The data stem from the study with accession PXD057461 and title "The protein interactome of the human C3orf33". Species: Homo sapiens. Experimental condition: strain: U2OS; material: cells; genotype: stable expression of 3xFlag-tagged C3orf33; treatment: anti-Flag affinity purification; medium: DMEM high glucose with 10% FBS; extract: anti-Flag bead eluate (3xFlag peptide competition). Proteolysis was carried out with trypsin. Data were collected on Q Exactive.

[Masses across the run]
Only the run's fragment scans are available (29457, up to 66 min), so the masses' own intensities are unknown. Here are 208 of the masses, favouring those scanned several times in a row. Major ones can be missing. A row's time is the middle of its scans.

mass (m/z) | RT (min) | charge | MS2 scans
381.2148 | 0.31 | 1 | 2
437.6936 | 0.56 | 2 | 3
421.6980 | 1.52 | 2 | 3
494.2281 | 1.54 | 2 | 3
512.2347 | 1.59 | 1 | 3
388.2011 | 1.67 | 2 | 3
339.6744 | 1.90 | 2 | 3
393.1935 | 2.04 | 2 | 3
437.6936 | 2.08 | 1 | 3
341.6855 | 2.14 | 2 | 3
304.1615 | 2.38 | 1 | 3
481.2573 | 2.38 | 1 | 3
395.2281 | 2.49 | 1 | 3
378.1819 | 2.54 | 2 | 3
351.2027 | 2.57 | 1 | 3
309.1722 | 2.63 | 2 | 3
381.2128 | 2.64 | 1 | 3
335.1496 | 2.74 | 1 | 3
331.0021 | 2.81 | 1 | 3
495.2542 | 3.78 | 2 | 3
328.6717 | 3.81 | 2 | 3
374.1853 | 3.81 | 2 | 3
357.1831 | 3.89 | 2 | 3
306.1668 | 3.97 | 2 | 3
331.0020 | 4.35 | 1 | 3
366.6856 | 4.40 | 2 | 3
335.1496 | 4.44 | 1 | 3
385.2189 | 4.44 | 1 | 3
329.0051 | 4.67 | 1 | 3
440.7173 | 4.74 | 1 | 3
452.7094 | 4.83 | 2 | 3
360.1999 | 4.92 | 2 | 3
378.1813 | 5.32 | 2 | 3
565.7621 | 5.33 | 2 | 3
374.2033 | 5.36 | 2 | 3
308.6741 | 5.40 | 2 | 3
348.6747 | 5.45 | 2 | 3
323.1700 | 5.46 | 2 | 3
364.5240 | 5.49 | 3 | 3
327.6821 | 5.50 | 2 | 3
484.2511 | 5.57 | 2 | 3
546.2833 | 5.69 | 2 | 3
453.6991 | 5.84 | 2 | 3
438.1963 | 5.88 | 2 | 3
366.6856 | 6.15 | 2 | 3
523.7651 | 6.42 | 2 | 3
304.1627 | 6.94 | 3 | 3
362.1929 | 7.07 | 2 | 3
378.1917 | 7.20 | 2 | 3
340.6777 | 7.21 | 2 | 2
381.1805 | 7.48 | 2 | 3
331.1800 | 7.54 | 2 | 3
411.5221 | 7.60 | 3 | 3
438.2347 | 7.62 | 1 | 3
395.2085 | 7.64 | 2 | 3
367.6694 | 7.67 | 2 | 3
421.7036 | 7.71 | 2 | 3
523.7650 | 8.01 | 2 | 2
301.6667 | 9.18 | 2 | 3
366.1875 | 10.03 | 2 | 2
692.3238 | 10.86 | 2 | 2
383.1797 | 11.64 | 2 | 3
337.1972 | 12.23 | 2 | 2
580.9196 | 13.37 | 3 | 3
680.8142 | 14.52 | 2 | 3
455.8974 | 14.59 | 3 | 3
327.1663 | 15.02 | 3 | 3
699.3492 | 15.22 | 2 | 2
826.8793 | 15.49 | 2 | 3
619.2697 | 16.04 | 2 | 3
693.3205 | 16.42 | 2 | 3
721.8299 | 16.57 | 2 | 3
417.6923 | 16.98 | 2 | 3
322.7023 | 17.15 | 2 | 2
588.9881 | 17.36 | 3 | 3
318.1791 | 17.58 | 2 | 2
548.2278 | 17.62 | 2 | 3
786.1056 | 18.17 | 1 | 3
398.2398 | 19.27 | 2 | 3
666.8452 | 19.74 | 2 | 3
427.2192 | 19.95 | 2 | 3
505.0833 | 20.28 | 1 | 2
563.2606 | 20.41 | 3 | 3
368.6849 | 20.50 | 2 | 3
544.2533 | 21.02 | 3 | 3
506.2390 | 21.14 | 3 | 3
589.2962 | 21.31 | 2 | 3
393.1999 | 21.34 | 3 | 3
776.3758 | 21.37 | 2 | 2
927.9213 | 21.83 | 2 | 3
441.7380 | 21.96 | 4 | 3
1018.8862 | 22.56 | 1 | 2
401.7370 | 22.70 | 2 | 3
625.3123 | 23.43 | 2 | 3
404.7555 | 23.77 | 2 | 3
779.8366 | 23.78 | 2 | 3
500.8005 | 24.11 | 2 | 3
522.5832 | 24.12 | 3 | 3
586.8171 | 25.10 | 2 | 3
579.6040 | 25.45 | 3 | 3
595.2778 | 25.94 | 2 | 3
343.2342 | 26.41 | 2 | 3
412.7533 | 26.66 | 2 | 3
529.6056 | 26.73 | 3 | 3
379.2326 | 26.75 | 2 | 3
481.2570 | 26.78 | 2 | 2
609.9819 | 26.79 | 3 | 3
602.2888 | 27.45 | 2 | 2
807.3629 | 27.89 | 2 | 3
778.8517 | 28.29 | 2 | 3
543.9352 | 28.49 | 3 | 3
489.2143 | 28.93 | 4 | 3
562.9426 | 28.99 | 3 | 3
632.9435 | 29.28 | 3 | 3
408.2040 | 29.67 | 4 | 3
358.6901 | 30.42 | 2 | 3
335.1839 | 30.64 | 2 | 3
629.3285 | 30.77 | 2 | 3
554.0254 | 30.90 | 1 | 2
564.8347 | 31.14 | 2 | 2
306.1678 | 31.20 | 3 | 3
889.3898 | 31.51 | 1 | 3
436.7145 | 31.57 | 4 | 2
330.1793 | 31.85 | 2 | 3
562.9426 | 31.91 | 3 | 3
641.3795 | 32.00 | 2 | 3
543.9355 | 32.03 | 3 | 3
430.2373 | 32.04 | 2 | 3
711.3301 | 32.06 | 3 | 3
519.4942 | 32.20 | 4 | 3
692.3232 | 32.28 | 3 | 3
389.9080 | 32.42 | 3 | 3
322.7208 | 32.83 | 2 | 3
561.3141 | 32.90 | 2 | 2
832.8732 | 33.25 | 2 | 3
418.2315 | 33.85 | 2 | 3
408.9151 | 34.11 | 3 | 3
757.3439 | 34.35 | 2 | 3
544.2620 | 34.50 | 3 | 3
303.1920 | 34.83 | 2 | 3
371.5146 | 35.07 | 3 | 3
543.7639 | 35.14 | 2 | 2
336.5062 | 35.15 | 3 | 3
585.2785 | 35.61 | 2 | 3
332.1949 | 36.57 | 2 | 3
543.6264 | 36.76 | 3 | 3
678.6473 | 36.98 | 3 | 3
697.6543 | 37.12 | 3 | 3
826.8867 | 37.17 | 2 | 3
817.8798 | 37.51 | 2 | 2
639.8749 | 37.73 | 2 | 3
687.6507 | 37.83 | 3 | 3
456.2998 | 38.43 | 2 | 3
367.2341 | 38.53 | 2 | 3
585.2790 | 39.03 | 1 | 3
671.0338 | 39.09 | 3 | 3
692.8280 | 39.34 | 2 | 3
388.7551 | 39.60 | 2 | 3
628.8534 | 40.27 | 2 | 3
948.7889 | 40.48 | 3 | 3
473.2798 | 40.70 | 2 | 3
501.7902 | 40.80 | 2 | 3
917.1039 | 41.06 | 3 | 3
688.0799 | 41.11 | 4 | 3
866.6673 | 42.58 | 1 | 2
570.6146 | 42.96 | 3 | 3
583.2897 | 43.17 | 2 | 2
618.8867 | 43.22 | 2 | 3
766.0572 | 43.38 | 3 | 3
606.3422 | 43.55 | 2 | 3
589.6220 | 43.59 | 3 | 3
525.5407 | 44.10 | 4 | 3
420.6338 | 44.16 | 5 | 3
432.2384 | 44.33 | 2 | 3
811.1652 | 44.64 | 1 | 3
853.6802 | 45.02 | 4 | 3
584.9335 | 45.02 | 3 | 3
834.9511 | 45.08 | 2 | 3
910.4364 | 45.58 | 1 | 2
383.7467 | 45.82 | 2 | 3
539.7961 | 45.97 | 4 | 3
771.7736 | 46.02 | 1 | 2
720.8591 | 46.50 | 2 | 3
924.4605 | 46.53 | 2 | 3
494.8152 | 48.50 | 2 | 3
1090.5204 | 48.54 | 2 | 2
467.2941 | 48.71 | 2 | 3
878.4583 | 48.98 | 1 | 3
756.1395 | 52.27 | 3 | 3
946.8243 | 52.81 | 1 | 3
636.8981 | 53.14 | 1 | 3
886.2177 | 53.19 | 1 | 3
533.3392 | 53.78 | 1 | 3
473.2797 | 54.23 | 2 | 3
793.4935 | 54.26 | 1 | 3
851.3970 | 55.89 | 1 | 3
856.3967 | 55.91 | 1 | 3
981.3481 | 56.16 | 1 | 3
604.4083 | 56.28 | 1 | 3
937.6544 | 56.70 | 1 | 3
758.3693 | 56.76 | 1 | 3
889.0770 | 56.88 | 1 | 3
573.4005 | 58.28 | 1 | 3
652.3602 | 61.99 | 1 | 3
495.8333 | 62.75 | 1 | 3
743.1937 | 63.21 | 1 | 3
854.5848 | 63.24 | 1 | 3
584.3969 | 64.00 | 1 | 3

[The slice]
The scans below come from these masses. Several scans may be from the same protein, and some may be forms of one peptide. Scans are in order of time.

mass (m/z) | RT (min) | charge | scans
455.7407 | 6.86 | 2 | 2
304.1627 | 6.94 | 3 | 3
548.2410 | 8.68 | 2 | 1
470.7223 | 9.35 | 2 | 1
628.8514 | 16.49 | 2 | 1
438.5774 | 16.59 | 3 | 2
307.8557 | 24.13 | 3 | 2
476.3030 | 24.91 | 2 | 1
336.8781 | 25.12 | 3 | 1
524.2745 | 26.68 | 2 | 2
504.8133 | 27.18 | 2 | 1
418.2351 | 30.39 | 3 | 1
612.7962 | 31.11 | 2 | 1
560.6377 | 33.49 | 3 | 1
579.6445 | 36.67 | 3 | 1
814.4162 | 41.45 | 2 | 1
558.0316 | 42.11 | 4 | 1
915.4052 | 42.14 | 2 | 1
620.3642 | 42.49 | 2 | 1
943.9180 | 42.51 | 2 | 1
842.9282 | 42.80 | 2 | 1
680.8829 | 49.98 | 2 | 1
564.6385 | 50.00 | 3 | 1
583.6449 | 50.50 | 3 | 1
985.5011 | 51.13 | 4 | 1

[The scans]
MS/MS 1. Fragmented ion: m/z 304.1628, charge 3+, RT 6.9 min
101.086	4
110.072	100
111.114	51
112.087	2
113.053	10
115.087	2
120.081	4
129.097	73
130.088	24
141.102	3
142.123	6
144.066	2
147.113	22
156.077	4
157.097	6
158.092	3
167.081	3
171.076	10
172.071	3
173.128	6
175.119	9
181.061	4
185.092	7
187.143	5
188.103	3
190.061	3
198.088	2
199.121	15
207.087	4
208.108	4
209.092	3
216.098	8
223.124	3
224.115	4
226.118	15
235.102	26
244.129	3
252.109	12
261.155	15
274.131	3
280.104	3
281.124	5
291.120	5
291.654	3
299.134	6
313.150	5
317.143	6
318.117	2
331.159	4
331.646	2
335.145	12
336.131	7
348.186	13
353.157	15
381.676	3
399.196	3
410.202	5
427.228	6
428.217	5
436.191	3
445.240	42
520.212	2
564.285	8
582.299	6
Identified fragments: 110.072 [H immonium]; 130.088 [y1-NH3]; 147.113 [y1]; 187.143 [a2]; 223.124 [y4 2+]; 244.129 [y2-NH3]; 261.155 [y2]; 281.124 [PSN-H2O internal]; 291.654 [y5 2+]; 299.134 [PSN internal]; 331.159 [y3-NH3]; 335.145 [TNH-H2O internal]; 348.186 [y3]; 353.157 [TNH internal]; 399.196 [y7 2+]; 427.228 [y4-H2O]; 428.217 [y4-NH3]; 436.191 [NHPS internal]; 445.240 [y4]; 564.285 [y5-H2O]; 582.299 [y5]
Call: ITNHPSNK
Reliability: confident, 99%
From: Methyl-CpG-binding domain protein 3 (MBD3, O95983)

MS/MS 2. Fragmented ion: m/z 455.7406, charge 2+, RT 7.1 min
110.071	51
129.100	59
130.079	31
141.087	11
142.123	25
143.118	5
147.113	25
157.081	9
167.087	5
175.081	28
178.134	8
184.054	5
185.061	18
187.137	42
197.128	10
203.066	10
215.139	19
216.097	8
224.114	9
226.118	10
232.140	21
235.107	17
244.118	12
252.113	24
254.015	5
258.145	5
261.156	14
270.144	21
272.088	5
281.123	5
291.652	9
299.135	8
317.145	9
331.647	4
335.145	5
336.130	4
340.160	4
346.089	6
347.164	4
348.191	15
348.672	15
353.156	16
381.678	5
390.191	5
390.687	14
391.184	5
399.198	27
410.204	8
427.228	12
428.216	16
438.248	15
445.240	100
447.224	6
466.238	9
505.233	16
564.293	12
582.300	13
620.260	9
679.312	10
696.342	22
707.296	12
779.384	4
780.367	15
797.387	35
Same neutral mass as scan 1, at another charge and at about the same time. The peaks in common include that scan's y1, y2, y3, y4, y5, y5 2+ and y7 2+.
Identified fragments: 110.071 [H immonium]; 147.113 [y1]; 197.128 [b2-H2O]; 215.139 [b2]; 216.097 [TN internal]; 261.156 [y2]; 281.123 [PSN-H2O internal]; 291.652 [y5 2+]; 299.135 [PSN internal]; 335.145 [TNH-H2O internal]; 340.160 [y6-NH3 2+]; 348.191 [y3]; 348.672 [y6 2+]; 353.156 [TNH internal]; 390.191 [y7-H2O 2+]; 390.687 [y7-NH3 2+]; 399.198 [y7 2+]; 427.228 [y4-H2O]; 428.216 [y4-NH3]; 438.248 [a4]; 445.240 [y4]; 447.224 [precursor-NH3 2+]; 466.238 [b4]; 564.293 [y5-H2O]; 582.300 [y5]; 679.312 [y6-NH3]; 696.342 [y6]; 779.384 [y7-H2O]; 780.367 [y7-NH3]; 797.387 [y7]
Call: ITNHPSNK
Reliability: confident, 99%
From: Methyl-CpG-binding domain protein 3 (MBD3, O95983)

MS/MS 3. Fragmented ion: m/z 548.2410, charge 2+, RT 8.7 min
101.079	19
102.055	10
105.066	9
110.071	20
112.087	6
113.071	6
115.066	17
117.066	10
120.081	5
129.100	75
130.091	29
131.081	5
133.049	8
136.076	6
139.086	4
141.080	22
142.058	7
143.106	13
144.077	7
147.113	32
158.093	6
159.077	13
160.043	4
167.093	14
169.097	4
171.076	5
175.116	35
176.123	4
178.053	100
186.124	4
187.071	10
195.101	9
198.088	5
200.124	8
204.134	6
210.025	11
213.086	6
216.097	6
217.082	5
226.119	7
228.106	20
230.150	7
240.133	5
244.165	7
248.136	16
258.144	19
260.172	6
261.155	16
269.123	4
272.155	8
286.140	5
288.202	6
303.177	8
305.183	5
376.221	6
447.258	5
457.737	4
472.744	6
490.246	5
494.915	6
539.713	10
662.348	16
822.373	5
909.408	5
Identified fragments: 147.113 [y1]; 159.077 [a2]; 187.071 [b2]; 230.150 [y2-H2O]; 305.183 [y3]; 376.221 [y4]; 447.258 [y5]; 662.348 [y7]; 822.373 [y8]; 909.408 [y9]
Call: ADSC(+57.02)SQAAGTK
Reliability: probable, 90%
From: Splicing factor, arginine/serine-rich 19 (SCAF1, Q9H7N4)

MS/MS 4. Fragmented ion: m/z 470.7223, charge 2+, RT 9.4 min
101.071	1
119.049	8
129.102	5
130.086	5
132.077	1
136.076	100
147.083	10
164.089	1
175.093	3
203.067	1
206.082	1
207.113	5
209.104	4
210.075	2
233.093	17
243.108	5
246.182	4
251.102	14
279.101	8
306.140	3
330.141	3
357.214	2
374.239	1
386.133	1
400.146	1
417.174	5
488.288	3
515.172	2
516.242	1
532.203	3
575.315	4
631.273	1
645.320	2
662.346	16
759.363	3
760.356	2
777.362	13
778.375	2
Identified fragments: 101.071 [Q immonium]; 129.102 [y1-H2O]; 130.086 [y1-NH3]; 136.076 [Y immonium]; 203.067 [DS internal]; 243.108 [NQ internal]; 246.182 [y2]; 251.102 [a2]; 279.101 [b2]; 330.141 [SNQ internal]; 357.214 [y3-NH3]; 374.239 [y3]; 417.174 [SSNQ internal]; 488.288 [y4]; 575.315 [y5]; 645.320 [y6-NH3]; 662.346 [y6]; 759.363 [y7-H2O]; 760.356 [y7-NH3]; 777.362 [y7]
Call: YDSSNQVK
Reliability: confident, 99%
From: Methyl-CpG-binding domain protein 3 (MBD3, O95983)

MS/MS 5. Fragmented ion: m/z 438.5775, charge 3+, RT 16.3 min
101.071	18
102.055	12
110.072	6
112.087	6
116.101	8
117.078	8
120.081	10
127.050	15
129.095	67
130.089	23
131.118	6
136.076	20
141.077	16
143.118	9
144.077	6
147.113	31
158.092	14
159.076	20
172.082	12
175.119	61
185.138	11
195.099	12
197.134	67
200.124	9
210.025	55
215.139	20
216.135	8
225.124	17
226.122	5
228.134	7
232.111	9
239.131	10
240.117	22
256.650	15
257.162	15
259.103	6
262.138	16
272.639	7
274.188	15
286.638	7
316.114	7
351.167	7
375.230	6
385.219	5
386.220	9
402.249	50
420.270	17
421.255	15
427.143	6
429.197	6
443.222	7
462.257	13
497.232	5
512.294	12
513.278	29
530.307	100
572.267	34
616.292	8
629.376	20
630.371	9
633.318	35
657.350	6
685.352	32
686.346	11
Identified fragments: 101.071 [Q immonium]; 102.055 [E immonium]; 112.087 [R-NH3 immonium]; 158.092 [y1-NH3]; 175.119 [y1]; 257.162 [y2-NH3]; 274.188 [y2]; 286.638 [b4 2+]; 385.219 [y3-NH3]; 402.249 [y3]; 443.222 [b3]; 512.294 [y4-H2O]; 513.278 [y4-NH3]; 530.307 [y4]; 572.267 [b4]; 629.376 [y5]; 685.352 [b5]
Call: (+57.02)-KQEELVQQVR
Reliability: possible, 50%
Not ruled out: KQE(+57.02)ELVQQVR (unlikely, 15%); K(+57.02)QEELVQQVR (unlikely, 5%)
Localization is not certain.
From: Methyl-CpG-binding domain protein 3 (MBD3, O95983), if the peptide is right

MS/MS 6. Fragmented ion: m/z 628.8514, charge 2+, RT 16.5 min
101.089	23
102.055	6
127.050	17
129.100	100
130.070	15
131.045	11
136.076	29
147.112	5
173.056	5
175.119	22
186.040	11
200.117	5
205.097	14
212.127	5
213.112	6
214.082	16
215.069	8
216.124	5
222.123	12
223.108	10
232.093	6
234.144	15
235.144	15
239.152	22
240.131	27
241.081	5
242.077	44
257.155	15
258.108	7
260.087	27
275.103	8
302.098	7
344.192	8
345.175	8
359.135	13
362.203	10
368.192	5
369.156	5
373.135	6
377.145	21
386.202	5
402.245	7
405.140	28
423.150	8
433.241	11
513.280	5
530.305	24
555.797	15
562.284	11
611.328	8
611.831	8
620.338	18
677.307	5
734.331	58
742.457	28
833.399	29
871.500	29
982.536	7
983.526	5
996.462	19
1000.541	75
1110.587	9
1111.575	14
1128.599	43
Identified fragments: 102.055 [E immonium]; 175.119 [y1]; 239.152 [b2-H2O]; 368.192 [b3-H2O]; 386.202 [b3]; 402.245 [y3]; 513.280 [y4-NH3]; 530.305 [y4]; 555.797 [y9-H2O 2+]; 620.338 [precursor-NH3 2+]; 742.457 [y6]; 871.500 [y7]; 982.536 [y8-H2O]; 1000.541 [y8]; 1110.587 [y9-H2O]; 1111.575 [y9-NH3]; 1128.599 [y9]
Call: KQEELVQQVR
Reliability: confident, 99%
From: Methyl-CpG-binding domain protein 3 (MBD3, O95983)

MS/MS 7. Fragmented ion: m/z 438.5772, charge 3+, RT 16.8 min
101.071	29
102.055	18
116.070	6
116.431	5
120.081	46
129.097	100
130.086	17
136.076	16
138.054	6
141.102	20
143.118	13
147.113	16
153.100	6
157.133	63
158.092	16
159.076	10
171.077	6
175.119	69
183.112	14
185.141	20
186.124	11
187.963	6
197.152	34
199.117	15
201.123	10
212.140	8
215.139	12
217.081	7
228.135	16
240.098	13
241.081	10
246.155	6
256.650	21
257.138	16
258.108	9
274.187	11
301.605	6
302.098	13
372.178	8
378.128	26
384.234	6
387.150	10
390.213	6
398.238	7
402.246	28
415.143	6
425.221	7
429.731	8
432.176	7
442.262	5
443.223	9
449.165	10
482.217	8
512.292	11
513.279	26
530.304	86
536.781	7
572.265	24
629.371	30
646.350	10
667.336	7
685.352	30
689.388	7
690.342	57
Against scan 6, the neutral mass is about 57.02 Da heavier. The peaks in common include that scan's y1, y3 and y4. Moved by the same mass: scan 6's b3 to 443.223.
Identified fragments: 101.071 [Q immonium]; 102.055 [E immonium]; 158.092 [y1-NH3]; 175.119 [y1]; 186.124 [b1]; 274.187 [y2]; 372.178 [EEL internal]; 384.234 [y3-H2O]; 387.150 [QEE internal]; 402.246 [y3]; 443.223 [b3]; 512.292 [y4-H2O]; 513.279 [y4-NH3]; 530.304 [y4]; 572.265 [b4]; 629.371 [y5]; 667.336 [b5-H2O]; 685.352 [b5]
Call: (+57.02)-KQEELVQQVR
Reliability: likely, 65%
Not ruled out: K(+57.02)QEELVQQVR (unlikely, 25%)
Localization is not certain.
From: Methyl-CpG-binding domain protein 3 (MBD3, O95983)

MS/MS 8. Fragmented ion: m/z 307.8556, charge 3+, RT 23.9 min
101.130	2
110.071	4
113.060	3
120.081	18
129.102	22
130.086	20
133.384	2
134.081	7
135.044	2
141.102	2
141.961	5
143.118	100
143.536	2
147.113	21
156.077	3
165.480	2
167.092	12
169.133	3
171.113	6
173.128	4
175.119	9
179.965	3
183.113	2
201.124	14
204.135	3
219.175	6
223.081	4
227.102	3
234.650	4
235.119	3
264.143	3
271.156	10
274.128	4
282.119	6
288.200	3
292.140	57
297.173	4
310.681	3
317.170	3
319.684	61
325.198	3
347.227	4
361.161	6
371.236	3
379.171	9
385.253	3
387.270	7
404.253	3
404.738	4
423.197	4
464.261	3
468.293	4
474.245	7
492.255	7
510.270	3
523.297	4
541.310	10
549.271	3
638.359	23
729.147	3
Identified fragments: 110.071 [H immonium]; 129.102 [y1-H2O]; 130.086 [y1-NH3]; 143.118 [a2]; 147.113 [y1]; 171.113 [b2]; 173.128 [SI-CO internal]; 183.113 [SI-H2O internal]; 201.124 [SI internal]; 264.143 [PH(+57.02)-CO internal]; 271.156 [y4 2+]; 282.119 [H(+57.02)S internal]; 292.140 [PH(+57.02) internal]; 310.681 [y5-H2O 2+]; 319.684 [y5 2+]; 347.227 [y3]; 361.161 [PH(+57.02)S-H2O internal]; 379.171 [PH(+57.02)S internal]; 404.738 [y7 2+]; 492.255 [LPH(+57.02)S internal]; 523.297 [y4-H2O]; 541.310 [y4]; 638.359 [y5]
Call: IGLPH(+57.02)SIK
Reliability: likely, 75%
From: RNA-binding protein 39 (RBM39, Q14498), if the peptide is right

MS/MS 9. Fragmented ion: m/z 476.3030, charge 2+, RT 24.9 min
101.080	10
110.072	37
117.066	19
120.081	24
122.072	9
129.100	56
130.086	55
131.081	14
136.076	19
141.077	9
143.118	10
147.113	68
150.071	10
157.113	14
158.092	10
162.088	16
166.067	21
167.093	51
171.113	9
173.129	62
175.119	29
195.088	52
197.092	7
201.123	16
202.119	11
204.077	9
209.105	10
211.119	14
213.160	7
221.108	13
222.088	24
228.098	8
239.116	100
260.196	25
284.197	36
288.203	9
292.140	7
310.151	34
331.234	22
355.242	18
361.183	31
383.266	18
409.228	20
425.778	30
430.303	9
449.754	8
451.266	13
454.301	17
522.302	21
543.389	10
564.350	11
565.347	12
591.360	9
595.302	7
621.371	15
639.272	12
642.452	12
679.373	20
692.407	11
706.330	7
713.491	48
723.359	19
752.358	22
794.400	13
Identified fragments: 110.072 [H immonium]; 130.086 [y1-NH3]; 147.113 [y1]; 211.119 [a2]; 239.116 [b2]; 260.196 [y2]; 284.197 [AVL internal]; 292.140 [b3-H2O]; 310.151 [b3]; 331.234 [y3]; 383.266 [AVLV internal]; 425.778 [y8 2+]; 430.303 [y4]; 522.302 [b5]; 543.389 [y5]; 621.371 [b6]; 642.452 [y6]; 692.407 [b7]; 713.491 [y7]
Call: THAVLVALK
Reliability: confident, 99%
From: Proteasome subunit alpha type-1 (PSMA1, P25786)

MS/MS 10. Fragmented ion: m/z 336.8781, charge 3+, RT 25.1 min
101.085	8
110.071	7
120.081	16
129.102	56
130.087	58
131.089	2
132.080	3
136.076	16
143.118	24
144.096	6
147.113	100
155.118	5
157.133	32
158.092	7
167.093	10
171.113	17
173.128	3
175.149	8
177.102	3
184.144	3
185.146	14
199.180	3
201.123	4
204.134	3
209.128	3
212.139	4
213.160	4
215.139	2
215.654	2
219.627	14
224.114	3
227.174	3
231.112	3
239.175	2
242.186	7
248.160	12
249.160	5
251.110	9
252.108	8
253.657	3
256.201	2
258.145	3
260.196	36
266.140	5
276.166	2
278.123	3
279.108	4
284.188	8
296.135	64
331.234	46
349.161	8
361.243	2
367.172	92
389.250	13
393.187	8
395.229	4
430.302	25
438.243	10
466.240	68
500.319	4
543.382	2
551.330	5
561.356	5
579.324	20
Identified fragments: 110.071 [H immonium]; 129.102 [y1-H2O]; 130.087 [y1-NH3]; 131.089 [y1-NH3 iso1]; 143.118 [AV-CO internal]; 147.113 [y1]; 171.113 [AV internal]; 213.160 [VL internal]; 215.654 [y4 2+]; 242.186 [y2-H2O]; 260.196 [y2]; 278.123 [b2-H2O]; 284.188 [y8 3+]; 296.135 [b2]; 331.234 [y3]; 349.161 [b3-H2O]; 367.172 [b3]; 430.302 [y4]; 438.243 [a4]; 466.240 [b4]; 543.382 [y5]; 551.330 [a5]; 579.324 [b5]
Call: (+57.02)-THAVLVALK
Reliability: possible, 40%
Not ruled out: TH(+57.02)AVLVALK (unlikely, 35%)
Localization is not certain.
From: Proteasome subunit alpha type-1 (PSMA1, P25786), if the peptide is right

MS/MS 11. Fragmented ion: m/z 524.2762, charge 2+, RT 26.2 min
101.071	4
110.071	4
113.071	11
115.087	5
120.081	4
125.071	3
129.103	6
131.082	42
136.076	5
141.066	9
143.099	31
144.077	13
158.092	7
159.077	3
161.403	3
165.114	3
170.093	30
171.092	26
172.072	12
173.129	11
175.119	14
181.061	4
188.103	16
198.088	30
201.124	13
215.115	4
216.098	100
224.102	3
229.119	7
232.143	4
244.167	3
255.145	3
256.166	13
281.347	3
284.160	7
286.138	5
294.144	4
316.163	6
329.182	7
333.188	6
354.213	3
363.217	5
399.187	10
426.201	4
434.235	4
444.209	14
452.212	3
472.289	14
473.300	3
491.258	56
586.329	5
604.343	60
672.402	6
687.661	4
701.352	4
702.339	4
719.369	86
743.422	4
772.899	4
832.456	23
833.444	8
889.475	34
Identified fragments: 131.082 [a1]; 158.092 [y1-NH3]; 159.077 [b1]; 175.119 [y1]; 188.103 [a2]; 198.088 [b2-H2O]; 201.124 [ID-CO internal]; 215.115 [y2-NH3]; 216.098 [b2]; 229.119 [ID internal]; 232.143 [y2]; 286.138 [GID internal]; 316.163 [y3-NH3]; 329.182 [b3]; 333.188 [y3]; 426.201 [b4-H2O]; 434.235 [y4]; 444.209 [b4]; 491.258 [y5]; 586.329 [y6-H2O]; 604.343 [y6]; 701.352 [y7-H2O]; 702.339 [y7-NH3]; 719.369 [y7]; 832.456 [y8]; 889.475 [y9]
Call: (+57.02)-TGIDLGTTGR
Reliability: probable, 90%
From: RNA-binding protein 39 (RBM39, Q14498)

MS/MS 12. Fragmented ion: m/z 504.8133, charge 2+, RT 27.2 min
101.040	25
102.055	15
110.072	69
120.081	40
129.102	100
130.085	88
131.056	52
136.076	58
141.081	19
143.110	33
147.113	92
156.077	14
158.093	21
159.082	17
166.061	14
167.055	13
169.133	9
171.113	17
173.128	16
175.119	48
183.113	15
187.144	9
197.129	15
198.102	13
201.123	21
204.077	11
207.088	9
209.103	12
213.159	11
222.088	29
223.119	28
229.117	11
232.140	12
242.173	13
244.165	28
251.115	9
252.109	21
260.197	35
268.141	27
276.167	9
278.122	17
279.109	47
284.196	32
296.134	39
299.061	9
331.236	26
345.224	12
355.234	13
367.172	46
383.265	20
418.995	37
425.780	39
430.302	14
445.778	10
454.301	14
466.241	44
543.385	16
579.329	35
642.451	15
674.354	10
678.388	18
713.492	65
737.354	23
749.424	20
Relative to scan 9, the neutral mass is about 57.02 Da heavier. The peaks in common include that scan's y1, y2, y3, y4, y5, y6, y7 and y8 2+. Shifted by that mass: that scan's b2 to 296.134, b3 to 367.172, b5 to 579.329, b6 to 678.388, b7 to 749.424.
Identified fragments: 110.072 [H immonium]; 129.102 [y1-H2O]; 130.085 [y1-NH3]; 147.113 [y1]; 171.113 [AV internal]; 209.103 [HA internal]; 213.159 [VL internal]; 260.197 [y2]; 268.141 [a2]; 278.122 [b2-H2O]; 284.196 [AVL internal]; 296.134 [b2]; 331.236 [y3]; 367.172 [b3]; 383.265 [AVLV internal]; 425.780 [y8 2+]; 430.302 [y4]; 466.241 [b4]; 543.385 [y5]; 579.329 [b5]; 642.451 [y6]; 678.388 [b6]; 713.492 [y7]; 749.424 [b7]
Call: (+57.02)-THAVLVALK
Reliability: likely, 70%
From: Proteasome subunit alpha type-1 (PSMA1, P25786), if the peptide is right

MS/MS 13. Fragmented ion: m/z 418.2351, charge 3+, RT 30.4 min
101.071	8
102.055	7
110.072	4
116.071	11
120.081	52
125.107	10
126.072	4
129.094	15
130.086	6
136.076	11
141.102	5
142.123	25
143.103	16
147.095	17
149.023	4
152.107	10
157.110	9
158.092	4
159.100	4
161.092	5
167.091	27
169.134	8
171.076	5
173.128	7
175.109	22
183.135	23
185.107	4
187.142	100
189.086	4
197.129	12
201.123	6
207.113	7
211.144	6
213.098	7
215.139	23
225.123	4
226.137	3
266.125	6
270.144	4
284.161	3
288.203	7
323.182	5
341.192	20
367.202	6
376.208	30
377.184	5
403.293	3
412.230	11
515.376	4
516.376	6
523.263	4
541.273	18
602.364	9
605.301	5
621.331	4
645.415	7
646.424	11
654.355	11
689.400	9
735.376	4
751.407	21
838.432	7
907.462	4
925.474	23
Identified fragments: 102.055 [E immonium]; 110.072 [H immonium]; 130.086 [y1-NH3]; 173.128 [IS-CO internal]; 187.142 [a2]; 197.129 [b2-H2O]; 201.123 [IS internal]; 211.144 [PL internal]; 215.139 [b2]; 266.125 [AH(+57.02) internal]; 323.182 [y2-H2O]; 341.192 [y2]; 367.202 [y6-H2O 2+]; 376.208 [y6 2+]; 412.230 [y3]; 523.263 [y4-H2O]; 541.273 [y4]; 605.301 [PLEAH(+57.02) internal]; 654.355 [y5]; 751.407 [y6]; 838.432 [y7]; 907.462 [y8-H2O]; 925.474 [y8]
Call: LTISSPLEAH(+57.02)K
Reliability: likely, 75%
From: Splicing factor 3B subunit 3 (SF3B3, Q15393), if the peptide is right

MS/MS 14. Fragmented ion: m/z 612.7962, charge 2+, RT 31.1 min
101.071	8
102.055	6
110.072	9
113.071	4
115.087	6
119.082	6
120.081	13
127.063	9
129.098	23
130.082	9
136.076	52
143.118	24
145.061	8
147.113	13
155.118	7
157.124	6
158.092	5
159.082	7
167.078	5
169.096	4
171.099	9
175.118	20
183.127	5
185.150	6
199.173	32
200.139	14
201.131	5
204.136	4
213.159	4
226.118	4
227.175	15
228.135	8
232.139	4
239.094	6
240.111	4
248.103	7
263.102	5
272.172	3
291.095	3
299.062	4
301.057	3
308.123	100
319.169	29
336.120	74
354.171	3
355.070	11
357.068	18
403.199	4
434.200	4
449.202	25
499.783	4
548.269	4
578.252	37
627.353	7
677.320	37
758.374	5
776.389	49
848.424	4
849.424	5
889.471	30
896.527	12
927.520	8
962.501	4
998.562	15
Identified fragments: 136.076 [Y immonium]; 145.061 [a1]; 158.092 [y1-NH3]; 175.118 [y1]; 213.159 [IV internal]; 232.139 [y2]; 308.123 [a2]; 319.169 [y3]; 336.120 [b2]; 434.200 [y4]; 449.202 [b3]; 548.269 [b4]; 578.252 [y6]; 677.320 [y7]; 758.374 [y8-H2O]; 776.389 [y8]; 889.471 [y9]
Call: (+57.02)-DYIVVGSDSGR
Reliability: possible, 60%
Not ruled out: D(+57.02)YIVVGSDSGR (unlikely, 10%)
Localization is not certain.
From: Splicing factor 3B subunit 3 (SF3B3, Q15393), if the peptide is right

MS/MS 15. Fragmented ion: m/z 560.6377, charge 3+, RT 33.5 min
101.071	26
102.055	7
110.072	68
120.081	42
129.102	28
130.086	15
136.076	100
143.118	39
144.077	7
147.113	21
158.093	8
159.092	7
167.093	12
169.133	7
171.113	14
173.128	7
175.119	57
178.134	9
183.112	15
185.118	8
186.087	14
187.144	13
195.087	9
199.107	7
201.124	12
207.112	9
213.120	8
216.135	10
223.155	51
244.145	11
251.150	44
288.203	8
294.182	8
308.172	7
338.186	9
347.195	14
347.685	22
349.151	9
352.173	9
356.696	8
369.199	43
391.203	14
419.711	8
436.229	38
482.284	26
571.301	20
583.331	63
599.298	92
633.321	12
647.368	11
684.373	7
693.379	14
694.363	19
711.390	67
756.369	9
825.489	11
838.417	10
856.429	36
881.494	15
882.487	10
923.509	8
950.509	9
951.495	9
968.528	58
Identified fragments: 101.071 [Q immonium]; 110.072 [H immonium]; 136.076 [Y immonium]; 143.118 [GI-CO internal]; 158.093 [y1-NH3]; 167.093 [GH-CO internal]; 171.113 [GI internal]; 173.128 [IS-CO internal]; 175.119 [y1]; 183.112 [IS-H2O internal]; 186.087 [AN internal]; 195.087 [GH internal]; 201.124 [IS internal]; 223.155 [a2]; 251.150 [b2]; 308.172 [IGH internal]; 347.195 [y6-H2O 2+]; 347.685 [b6-H2O 2+]; 349.151 [ANY internal]; 352.173 [y3-NH3]; 356.696 [b6 2+]; 369.199 [y3]; 391.203 [b7-H2O 2+]; 419.711 [b8-H2O 2+]; 436.229 [b4]; 482.284 [y4]; 571.301 [a5]; 583.331 [y5]; 599.298 [b5]; 693.379 [y6-H2O]; 694.363 [b6-H2O]; 711.390 [y6]; 838.417 [b8-H2O]; 856.429 [b8]; 881.494 [y8]; 950.509 [y9-H2O]; 951.495 [b9-H2O]; 968.528 [y9]
Call: HIANYISGIQTIGHR
Reliability: confident, 99%
From: Splicing factor 3B subunit 3 (SF3B3, Q15393)

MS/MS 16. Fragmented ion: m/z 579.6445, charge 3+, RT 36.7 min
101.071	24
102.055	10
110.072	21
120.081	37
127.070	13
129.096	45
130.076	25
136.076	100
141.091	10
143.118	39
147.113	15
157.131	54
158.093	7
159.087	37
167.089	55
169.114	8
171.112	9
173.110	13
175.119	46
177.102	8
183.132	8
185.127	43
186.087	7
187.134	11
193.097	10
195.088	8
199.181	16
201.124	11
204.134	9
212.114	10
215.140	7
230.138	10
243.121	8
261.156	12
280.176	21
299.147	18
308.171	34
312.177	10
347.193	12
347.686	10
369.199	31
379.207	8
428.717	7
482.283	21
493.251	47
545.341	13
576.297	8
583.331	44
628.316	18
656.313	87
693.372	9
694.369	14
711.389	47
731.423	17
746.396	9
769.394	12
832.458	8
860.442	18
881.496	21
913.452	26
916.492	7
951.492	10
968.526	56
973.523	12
Relative to scan 15, this peptide measures about 57.02 Da heavier. Recurring here: that scan's y1, y3, y4, y5, y6, y8 and y9. Shifted by that mass: that scan's b2 to 308.171, b4 to 493.251, b5 to 656.313, b8 to 913.452.
Identified fragments: 101.071 [Q immonium]; 110.072 [H immonium]; 136.076 [Y immonium]; 143.118 [GI-CO internal]; 158.093 [y1-NH3]; 171.112 [GI internal]; 175.119 [y1]; 185.127 [IA internal]; 186.087 [AN internal]; 195.088 [GH internal]; 201.124 [IS internal]; 215.140 [TI internal]; 280.176 [a2]; 308.171 [b2]; 312.177 [y2]; 347.193 [y6-H2O 2+]; 347.686 [y6-NH3 2+]; 369.199 [y3]; 379.207 [b3]; 428.717 [b7 2+]; 482.283 [y4]; 493.251 [b4]; 583.331 [y5]; 628.316 [a5]; 656.313 [b5]; 693.372 [y6-H2O]; 694.369 [y6-NH3]; 711.389 [y6]; 769.394 [b6]; 881.496 [y8]; 913.452 [b8]; 951.492 [y9-NH3]; 968.526 [y9]
Call: H(+57.02)IANYISGIQTIGHR
Reliability: possible, 55%
Not ruled out: (+57.02)-HIANYISGIQTIGHR (unlikely, 35%)
Localization is not certain.
From: Splicing factor 3B subunit 3 (SF3B3, Q15393)

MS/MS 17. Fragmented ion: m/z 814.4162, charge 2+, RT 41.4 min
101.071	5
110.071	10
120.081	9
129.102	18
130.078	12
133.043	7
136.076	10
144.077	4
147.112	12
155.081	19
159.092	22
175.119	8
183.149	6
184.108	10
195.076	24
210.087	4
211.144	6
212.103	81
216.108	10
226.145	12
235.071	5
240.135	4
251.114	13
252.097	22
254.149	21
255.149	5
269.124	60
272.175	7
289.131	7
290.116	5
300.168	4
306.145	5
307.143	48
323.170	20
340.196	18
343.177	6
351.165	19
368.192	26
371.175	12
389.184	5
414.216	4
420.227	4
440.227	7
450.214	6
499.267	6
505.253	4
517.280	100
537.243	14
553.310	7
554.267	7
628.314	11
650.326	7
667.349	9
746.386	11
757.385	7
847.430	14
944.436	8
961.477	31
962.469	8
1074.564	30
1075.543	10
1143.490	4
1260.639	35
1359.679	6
Identified fragments: 101.071 [Q immonium]; 129.102 [y1-H2O]; 133.043 [C(cam) immonium]; 147.112 [y1]; 155.081 [PG internal]; 159.092 [W immonium]; 183.149 [PL-CO internal]; 184.108 [a2]; 195.076 [b2-NH3]; 211.144 [PL internal]; 212.103 [b2]; 251.114 [b3-H2O]; 252.097 [b3-NH3]; 254.149 [PGV internal]; 269.124 [b3]; 272.175 [WL-CO internal]; 289.131 [y2-H2O]; 290.116 [y2-NH3]; 300.168 [WL internal]; 307.143 [y2]; 340.196 [a4]; 343.177 [GVW internal]; 351.165 [b4-NH3]; 368.192 [b4]; 371.175 [PLC(+57.02) internal]; 414.216 [WLN internal]; 420.227 [y3]; 440.227 [PGVW internal]; 499.267 [y4-H2O]; 517.280 [y4]; 537.243 [b5-NH3]; 553.310 [PGVWL internal]; 554.267 [b5]; 628.314 [y5-NH3]; 650.326 [b6-NH3]; 667.349 [b6]; 746.386 [y6]; 847.430 [y7]; 961.477 [y8]; 1074.564 [y9]; 1260.639 [y10]
Call: NPGVWLNTTQPLC(+57.02)K
Reliability: confident, 99%
From: Methyl-CpG-binding domain protein 3 (MBD3, O95983)

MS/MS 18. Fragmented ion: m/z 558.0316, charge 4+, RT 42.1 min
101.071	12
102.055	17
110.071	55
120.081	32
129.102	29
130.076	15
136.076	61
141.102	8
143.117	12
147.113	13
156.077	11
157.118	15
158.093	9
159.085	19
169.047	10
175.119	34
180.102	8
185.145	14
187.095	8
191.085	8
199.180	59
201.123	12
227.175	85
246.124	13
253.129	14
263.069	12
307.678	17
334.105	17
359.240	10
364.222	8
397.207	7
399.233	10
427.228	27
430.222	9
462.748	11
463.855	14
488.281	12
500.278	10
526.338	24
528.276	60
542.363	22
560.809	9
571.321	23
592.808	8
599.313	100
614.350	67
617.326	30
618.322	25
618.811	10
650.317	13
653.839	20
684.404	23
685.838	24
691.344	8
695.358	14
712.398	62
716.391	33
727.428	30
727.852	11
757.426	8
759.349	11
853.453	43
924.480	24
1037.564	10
Identified fragments: 102.055 [E immonium]; 110.071 [H immonium]; 158.093 [y1-NH3]; 175.119 [y1]; 263.069 [DM(+15.99) internal]; 334.105 [M(+15.99)AD internal]; 359.240 [y3]; 399.233 [b3]; 427.228 [y7 2+]; 430.222 [b7 2+]; 462.748 [y8 2+]; 488.281 [y4]; 500.278 [a4]; 528.276 [b4]; 560.809 [y10-CH4SO 2+]; 571.321 [a5]; 592.808 [y10 2+]; 599.313 [b5]; 617.326 [y5]; 618.322 [y11-CH4SO 2+]; 650.317 [y11 2+]; 653.839 [y12-CH4SO 2+]; 684.404 [a6]; 685.838 [y12 2+]; 712.398 [b6]; 716.391 [y6]; 759.349 [y13 2+]; 853.453 [y7]; 924.480 [y8]; 1037.564 [y9]
Call: RLEEALM(+15.99)ADM(+15.99)LAHVEELAR
Reliability: confident, 99%
From: Methyl-CpG-binding domain protein 3 (MBD3, O95983)

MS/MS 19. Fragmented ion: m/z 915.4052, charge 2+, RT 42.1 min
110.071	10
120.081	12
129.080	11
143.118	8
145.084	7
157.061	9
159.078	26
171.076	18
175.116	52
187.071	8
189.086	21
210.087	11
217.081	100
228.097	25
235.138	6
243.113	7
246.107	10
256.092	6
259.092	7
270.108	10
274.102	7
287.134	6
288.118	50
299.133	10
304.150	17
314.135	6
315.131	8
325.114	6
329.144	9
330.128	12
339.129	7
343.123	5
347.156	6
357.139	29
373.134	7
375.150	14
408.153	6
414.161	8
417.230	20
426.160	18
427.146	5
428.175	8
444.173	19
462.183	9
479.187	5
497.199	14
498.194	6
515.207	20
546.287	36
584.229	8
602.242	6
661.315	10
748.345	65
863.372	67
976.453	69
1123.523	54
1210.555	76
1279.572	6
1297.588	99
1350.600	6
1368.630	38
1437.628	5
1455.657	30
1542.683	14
Identified fragments: 120.081 [F immonium]; 175.116 [y1]; 187.071 [DA internal]; 189.086 [a2]; 217.081 [b2]; 228.097 [ASS-H2O internal]; 246.107 [ASS internal]; 256.092 [DAS-H2O internal]; 270.108 [b3-H2O]; 274.102 [DAS internal]; 287.134 [y2-NH3]; 288.118 [b3]; 347.156 [a4]; 357.139 [b4-H2O]; 375.150 [b4]; 444.173 [b5-H2O]; 462.183 [b5]; 515.207 [b6-H2O]; 546.287 [y4]; 602.242 [b7-H2O]; 661.315 [y5]; 748.345 [y6]; 863.372 [y7]; 976.453 [y8]; 1123.523 [y9]; 1210.555 [y10]; 1279.572 [y11-H2O]; 1297.588 [y11]; 1368.630 [y12]; 1455.657 [y13]; 1542.683 [y14]
Call: TDASSASSFLDSDELER
Reliability: confident, 99%
From: RNA-binding protein 39 (RBM39, Q14498)

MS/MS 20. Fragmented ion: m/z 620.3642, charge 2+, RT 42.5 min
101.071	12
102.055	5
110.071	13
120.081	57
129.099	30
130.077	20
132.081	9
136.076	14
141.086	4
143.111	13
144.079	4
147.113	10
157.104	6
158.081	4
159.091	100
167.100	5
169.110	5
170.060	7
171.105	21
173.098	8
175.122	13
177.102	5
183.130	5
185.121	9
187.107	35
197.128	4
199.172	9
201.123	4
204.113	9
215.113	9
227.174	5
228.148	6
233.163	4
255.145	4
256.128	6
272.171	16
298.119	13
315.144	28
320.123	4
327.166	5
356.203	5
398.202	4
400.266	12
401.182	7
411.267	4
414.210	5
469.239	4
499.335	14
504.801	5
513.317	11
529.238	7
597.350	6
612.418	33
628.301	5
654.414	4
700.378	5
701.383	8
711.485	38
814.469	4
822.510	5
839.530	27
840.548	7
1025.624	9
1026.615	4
Identified fragments: 101.071 [Q immonium]; 159.091 [W immonium]; 187.107 [a2]; 255.145 [y2-NH3]; 272.171 [y2]; 315.144 [WQ internal]; 400.266 [y3]; 401.182 [b3]; 414.210 [VWQ internal]; 499.335 [y4]; 504.801 [y8-NH3 2+]; 513.317 [y8 2+]; 529.238 [b4]; 612.418 [y5]; 628.301 [b5]; 711.485 [y6]; 822.510 [y7-NH3]; 1025.624 [y8]
Call: DVWQVIVKPR
Reliability: confident, 99%
From: Insulin receptor substrate 4 (IRS4, O14654)

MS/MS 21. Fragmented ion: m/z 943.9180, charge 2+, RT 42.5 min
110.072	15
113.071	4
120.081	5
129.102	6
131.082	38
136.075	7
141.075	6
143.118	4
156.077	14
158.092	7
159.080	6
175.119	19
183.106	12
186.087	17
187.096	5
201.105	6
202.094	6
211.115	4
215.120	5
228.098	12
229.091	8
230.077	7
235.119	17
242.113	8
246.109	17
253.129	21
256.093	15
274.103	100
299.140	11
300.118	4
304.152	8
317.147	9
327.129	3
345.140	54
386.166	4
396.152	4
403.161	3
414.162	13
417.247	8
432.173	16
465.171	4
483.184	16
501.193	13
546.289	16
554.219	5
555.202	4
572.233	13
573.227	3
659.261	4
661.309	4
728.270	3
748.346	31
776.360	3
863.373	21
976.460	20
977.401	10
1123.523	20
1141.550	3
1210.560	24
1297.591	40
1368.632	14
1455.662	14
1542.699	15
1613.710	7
Relative to scan 19, the neutral mass is about 57.03 Da heavier. Recurring here: scan 19's y7, y8, y9, y10, y11, y12, y13 and y14. Shifted by that mass: scan 19's b2 to 274.103, b3 to 345.140, b4 to 432.173.
Identified fragments: 120.081 [F immonium]; 131.082 [a1]; 158.092 [y1-NH3]; 175.119 [y1]; 246.109 [a2]; 256.093 [b2-H2O]; 274.103 [b2]; 317.147 [a3]; 327.129 [b3-H2O]; 345.140 [b3]; 414.162 [b4-H2O]; 417.247 [y3]; 432.173 [b4]; 501.193 [b5-H2O]; 546.289 [y4]; 572.233 [b6-H2O]; 659.261 [b7-H2O]; 661.309 [y5]; 748.346 [y6]; 863.373 [y7]; 976.460 [y8]; 1123.523 [y9]; 1210.560 [y10]; 1297.591 [y11]; 1368.632 [y12]; 1455.662 [y13]; 1542.699 [y14]
Call: (+57.02)-TDASSASSFLDSDELER
Reliability: likely, 70%
From: RNA-binding protein 39 (RBM39, Q14498), if the peptide is right

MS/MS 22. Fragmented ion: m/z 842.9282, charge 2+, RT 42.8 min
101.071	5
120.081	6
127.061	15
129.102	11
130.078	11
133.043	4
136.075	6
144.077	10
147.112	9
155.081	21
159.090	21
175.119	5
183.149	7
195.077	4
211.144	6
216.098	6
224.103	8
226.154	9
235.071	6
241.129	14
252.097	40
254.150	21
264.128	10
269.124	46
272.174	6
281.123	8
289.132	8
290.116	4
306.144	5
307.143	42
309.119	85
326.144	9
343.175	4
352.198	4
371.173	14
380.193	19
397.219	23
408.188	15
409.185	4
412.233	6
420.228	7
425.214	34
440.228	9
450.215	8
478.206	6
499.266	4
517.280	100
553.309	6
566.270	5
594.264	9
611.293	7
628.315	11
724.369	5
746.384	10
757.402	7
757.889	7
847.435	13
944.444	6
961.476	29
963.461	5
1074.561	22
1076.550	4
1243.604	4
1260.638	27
Identified fragments: no ion series assigned
Call: no confident match

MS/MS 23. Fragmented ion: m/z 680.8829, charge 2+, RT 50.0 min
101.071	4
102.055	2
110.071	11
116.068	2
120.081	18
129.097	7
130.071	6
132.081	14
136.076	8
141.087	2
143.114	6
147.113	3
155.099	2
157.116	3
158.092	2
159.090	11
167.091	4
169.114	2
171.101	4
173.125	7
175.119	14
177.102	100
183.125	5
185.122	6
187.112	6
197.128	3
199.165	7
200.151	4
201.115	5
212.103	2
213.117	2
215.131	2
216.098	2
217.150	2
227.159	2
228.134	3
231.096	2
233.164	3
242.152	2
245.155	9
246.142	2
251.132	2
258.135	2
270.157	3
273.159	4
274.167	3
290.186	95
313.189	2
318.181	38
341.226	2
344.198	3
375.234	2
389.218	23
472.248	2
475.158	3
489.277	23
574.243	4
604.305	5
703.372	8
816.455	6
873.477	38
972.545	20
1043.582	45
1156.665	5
Identified fragments: 120.081 [F immonium]; 158.092 [y1-NH3]; 175.119 [y1]; 177.102 [a1]; 216.098 [NT internal]; 228.134 [AVG internal]; 290.186 [a2]; 318.181 [b2]; 375.234 [y3]; 389.218 [b3]; 472.248 [y4-NH3]; 489.277 [y4]; 604.305 [y5]; 703.372 [y6]; 816.455 [y7]; 873.477 [y8]; 972.545 [y9]; 1043.582 [y10]; 1156.665 [y11]
Call: (+57.02)-FLAVGLVDNTVR
Reliability: probable, 85%
From: Splicing factor 3B subunit 3 (SF3B3, Q15393)

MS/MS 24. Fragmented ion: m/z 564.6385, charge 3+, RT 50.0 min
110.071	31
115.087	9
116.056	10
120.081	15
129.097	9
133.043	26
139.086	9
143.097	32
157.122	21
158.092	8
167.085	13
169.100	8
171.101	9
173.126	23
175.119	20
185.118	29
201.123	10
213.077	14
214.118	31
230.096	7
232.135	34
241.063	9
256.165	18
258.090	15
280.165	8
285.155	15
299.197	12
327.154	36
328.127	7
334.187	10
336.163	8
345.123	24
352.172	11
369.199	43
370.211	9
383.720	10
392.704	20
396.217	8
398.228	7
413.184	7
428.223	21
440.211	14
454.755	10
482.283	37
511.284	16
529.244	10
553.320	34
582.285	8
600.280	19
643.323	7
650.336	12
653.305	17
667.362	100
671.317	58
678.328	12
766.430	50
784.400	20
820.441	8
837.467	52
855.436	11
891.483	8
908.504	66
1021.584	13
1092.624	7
Identified fragments: 110.071 [H immonium]; 133.043 [a1]; 158.092 [y1-NH3]; 175.119 [y1]; 201.123 [SI internal]; 214.118 [VN internal]; 230.096 [a2]; 256.165 [IAA internal]; 258.090 [b2]; 285.155 [AVN internal]; 334.187 [y6 2+]; 345.123 [b3]; 352.172 [y3-NH3]; 369.199 [y3]; 383.720 [y7 2+]; 454.755 [y9 2+]; 482.283 [y4]; 511.284 [PSIAAA internal]; 529.244 [b5]; 553.320 [y5]; 600.280 [b6]; 643.323 [a7]; 650.336 [y6-NH3]; 653.305 [b7-H2O]; 667.362 [y6]; 671.317 [b7]; 766.430 [y7]; 784.400 [b8]; 820.441 [y8-NH3]; 837.467 [y8]; 855.436 [b9]; 891.483 [y9-NH3]; 908.504 [y9]; 1021.584 [y10]; 1092.624 [y11]
Call: C(+57.02)PSIAAAIAAVNALHGR
Reliability: probable, 90%
Not ruled out: PC(+57.02)SIAAAIAAVNALHGR (unlikely, 10%)
These differ by one swap of neighbours.
From: RNA-binding protein 39 (RBM39, Q14498)

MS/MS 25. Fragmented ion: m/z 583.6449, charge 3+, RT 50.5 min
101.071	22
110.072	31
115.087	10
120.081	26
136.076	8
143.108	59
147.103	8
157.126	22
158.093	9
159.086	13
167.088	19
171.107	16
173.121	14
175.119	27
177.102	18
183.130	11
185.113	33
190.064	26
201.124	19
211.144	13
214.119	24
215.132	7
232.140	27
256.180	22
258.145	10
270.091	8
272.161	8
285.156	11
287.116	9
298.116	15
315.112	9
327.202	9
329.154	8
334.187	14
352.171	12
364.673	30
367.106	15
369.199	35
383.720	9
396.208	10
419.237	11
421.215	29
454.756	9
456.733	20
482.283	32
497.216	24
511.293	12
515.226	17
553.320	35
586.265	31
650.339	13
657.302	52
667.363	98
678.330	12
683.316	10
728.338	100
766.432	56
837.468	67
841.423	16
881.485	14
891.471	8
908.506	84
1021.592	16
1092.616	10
Compared with scan 24, this peptide measures about 57.02 Da heavier. Shared peaks include scan 24's y6 2+, y7, y7 2+, y8, y9, y9 2+, y10 and y11. Shifted by that mass: that scan's b2 to 315.112, b5 to 586.265, b6 to 657.302, b7 to 728.338, b8 to 841.423.
Identified fragments: 110.072 [H immonium]; 158.093 [y1-NH3]; 175.119 [y1]; 190.064 [a1]; 201.124 [SI internal]; 214.119 [VN internal]; 232.140 [y2]; 272.161 [SIA internal]; 285.156 [AVN internal]; 287.116 [a2]; 315.112 [b2]; 327.202 [IAAA internal]; 334.187 [y6 2+]; 352.171 [y3-NH3]; 369.199 [y3]; 383.720 [y7 2+]; 419.237 [y8 2+]; 454.756 [y9 2+]; 482.283 [y4]; 497.216 [b4-H2O]; 511.293 [y10 2+]; 515.226 [b4]; 553.320 [y5]; 586.265 [b5]; 650.339 [y6-NH3]; 657.302 [b6]; 667.363 [y6]; 728.338 [b7]; 766.432 [y7]; 837.468 [y8]; 841.423 [b8]; 891.471 [y9-NH3]; 908.506 [y9]; 1021.592 [y10]; 1092.616 [y11]
Call: (+57.02)-C(+57.02)PSIAAAIAAVNALHGR
Reliability: likely, 75%
From: RNA-binding protein 39 (RBM39, Q14498), if the peptide is right

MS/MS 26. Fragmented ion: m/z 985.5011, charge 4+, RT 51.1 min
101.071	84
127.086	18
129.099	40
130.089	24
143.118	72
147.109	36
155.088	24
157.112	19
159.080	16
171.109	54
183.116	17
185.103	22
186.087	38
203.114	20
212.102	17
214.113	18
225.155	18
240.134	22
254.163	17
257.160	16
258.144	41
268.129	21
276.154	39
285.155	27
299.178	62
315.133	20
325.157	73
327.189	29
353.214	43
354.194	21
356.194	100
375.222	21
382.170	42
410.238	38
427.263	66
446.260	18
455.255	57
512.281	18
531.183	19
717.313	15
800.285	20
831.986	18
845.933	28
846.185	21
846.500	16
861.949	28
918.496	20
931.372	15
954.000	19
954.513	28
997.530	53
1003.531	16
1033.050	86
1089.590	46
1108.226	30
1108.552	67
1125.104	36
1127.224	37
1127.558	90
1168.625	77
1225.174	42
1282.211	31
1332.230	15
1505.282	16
Identified fragments: no ion series assigned
Call: unassigned

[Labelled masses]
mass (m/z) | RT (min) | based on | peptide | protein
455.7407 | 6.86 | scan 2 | ITNHPSNK | MBD3
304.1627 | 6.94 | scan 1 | ITNHPSNK | MBD3
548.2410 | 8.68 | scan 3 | ADSC(+57.02)SQAAGTK | SCAF1
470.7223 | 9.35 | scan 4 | YDSSNQVK | MBD3
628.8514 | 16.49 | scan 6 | KQEELVQQVR | MBD3
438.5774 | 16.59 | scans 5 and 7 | (+57.02)-KQEELVQQVR (site uncertain) | MBD3
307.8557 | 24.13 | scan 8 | IGLPH(+57.02)SIK (uncertain) | RBM39, if the peptide is right
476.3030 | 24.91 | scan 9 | THAVLVALK | PSMA1
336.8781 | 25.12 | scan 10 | (+57.02)-THAVLVALK (only a guess) | PSMA1, if the peptide is right
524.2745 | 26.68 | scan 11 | (+57.02)-TGIDLGTTGR | RBM39
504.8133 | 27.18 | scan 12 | (+57.02)-THAVLVALK (uncertain) | PSMA1, if the peptide is right
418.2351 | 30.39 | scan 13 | LTISSPLEAH(+57.02)K (uncertain) | SF3B3, if the peptide is right
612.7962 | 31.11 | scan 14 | (+57.02)-DYIVVGSDSGR (uncertain) | SF3B3, if the peptide is right
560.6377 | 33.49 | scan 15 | HIANYISGIQTIGHR | SF3B3
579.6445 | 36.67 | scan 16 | H(+57.02)IANYISGIQTIGHR (site uncertain) | SF3B3
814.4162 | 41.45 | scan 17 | NPGVWLNTTQPLC(+57.02)K | MBD3
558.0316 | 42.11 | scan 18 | RLEEALM(+15.99)ADM(+15.99)LAHVEELAR | MBD3
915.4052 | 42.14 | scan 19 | TDASSASSFLDSDELER | RBM39
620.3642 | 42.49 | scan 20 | DVWQVIVKPR | IRS4
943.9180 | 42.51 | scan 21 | (+57.02)-TDASSASSFLDSDELER (uncertain) | RBM39, if the peptide is right
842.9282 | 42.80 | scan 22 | no label | -
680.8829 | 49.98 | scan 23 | (+57.02)-FLAVGLVDNTVR | SF3B3
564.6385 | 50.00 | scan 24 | C(+57.02)PSIAAAIAAVNALHGR | RBM39
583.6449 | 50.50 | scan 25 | (+57.02)-C(+57.02)PSIAAAIAAVNALHGR (uncertain) | RBM39, if the peptide is right
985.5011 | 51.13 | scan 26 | no label | -

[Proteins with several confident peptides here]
- Scans 1, 2, 4, 6, 7, 17 and 18: 5 peptides of Methyl-CpG-binding domain protein 3 (MBD3, O95983). These scans cover residues 83-90, 115-122, 203-216, 227-236 and 238-256 of its 291 residues. Scan 5 may belong here too.
- Scans 11, 19 and 24: 3 peptides of RNA-binding protein 39 (RBM39, Q14498). These scans cover residues 330-356 and 478-494 of its 530 residues. Scans 8, 21 and 25 may belong here too.
- Scans 15, 16 and 23: 2 peptides of Splicing factor 3B subunit 3 (SF3B3, Q15393). These scans cover residues 604-615 and 985-999 of its 1217 residues. Scans 13 and 14 may belong here too.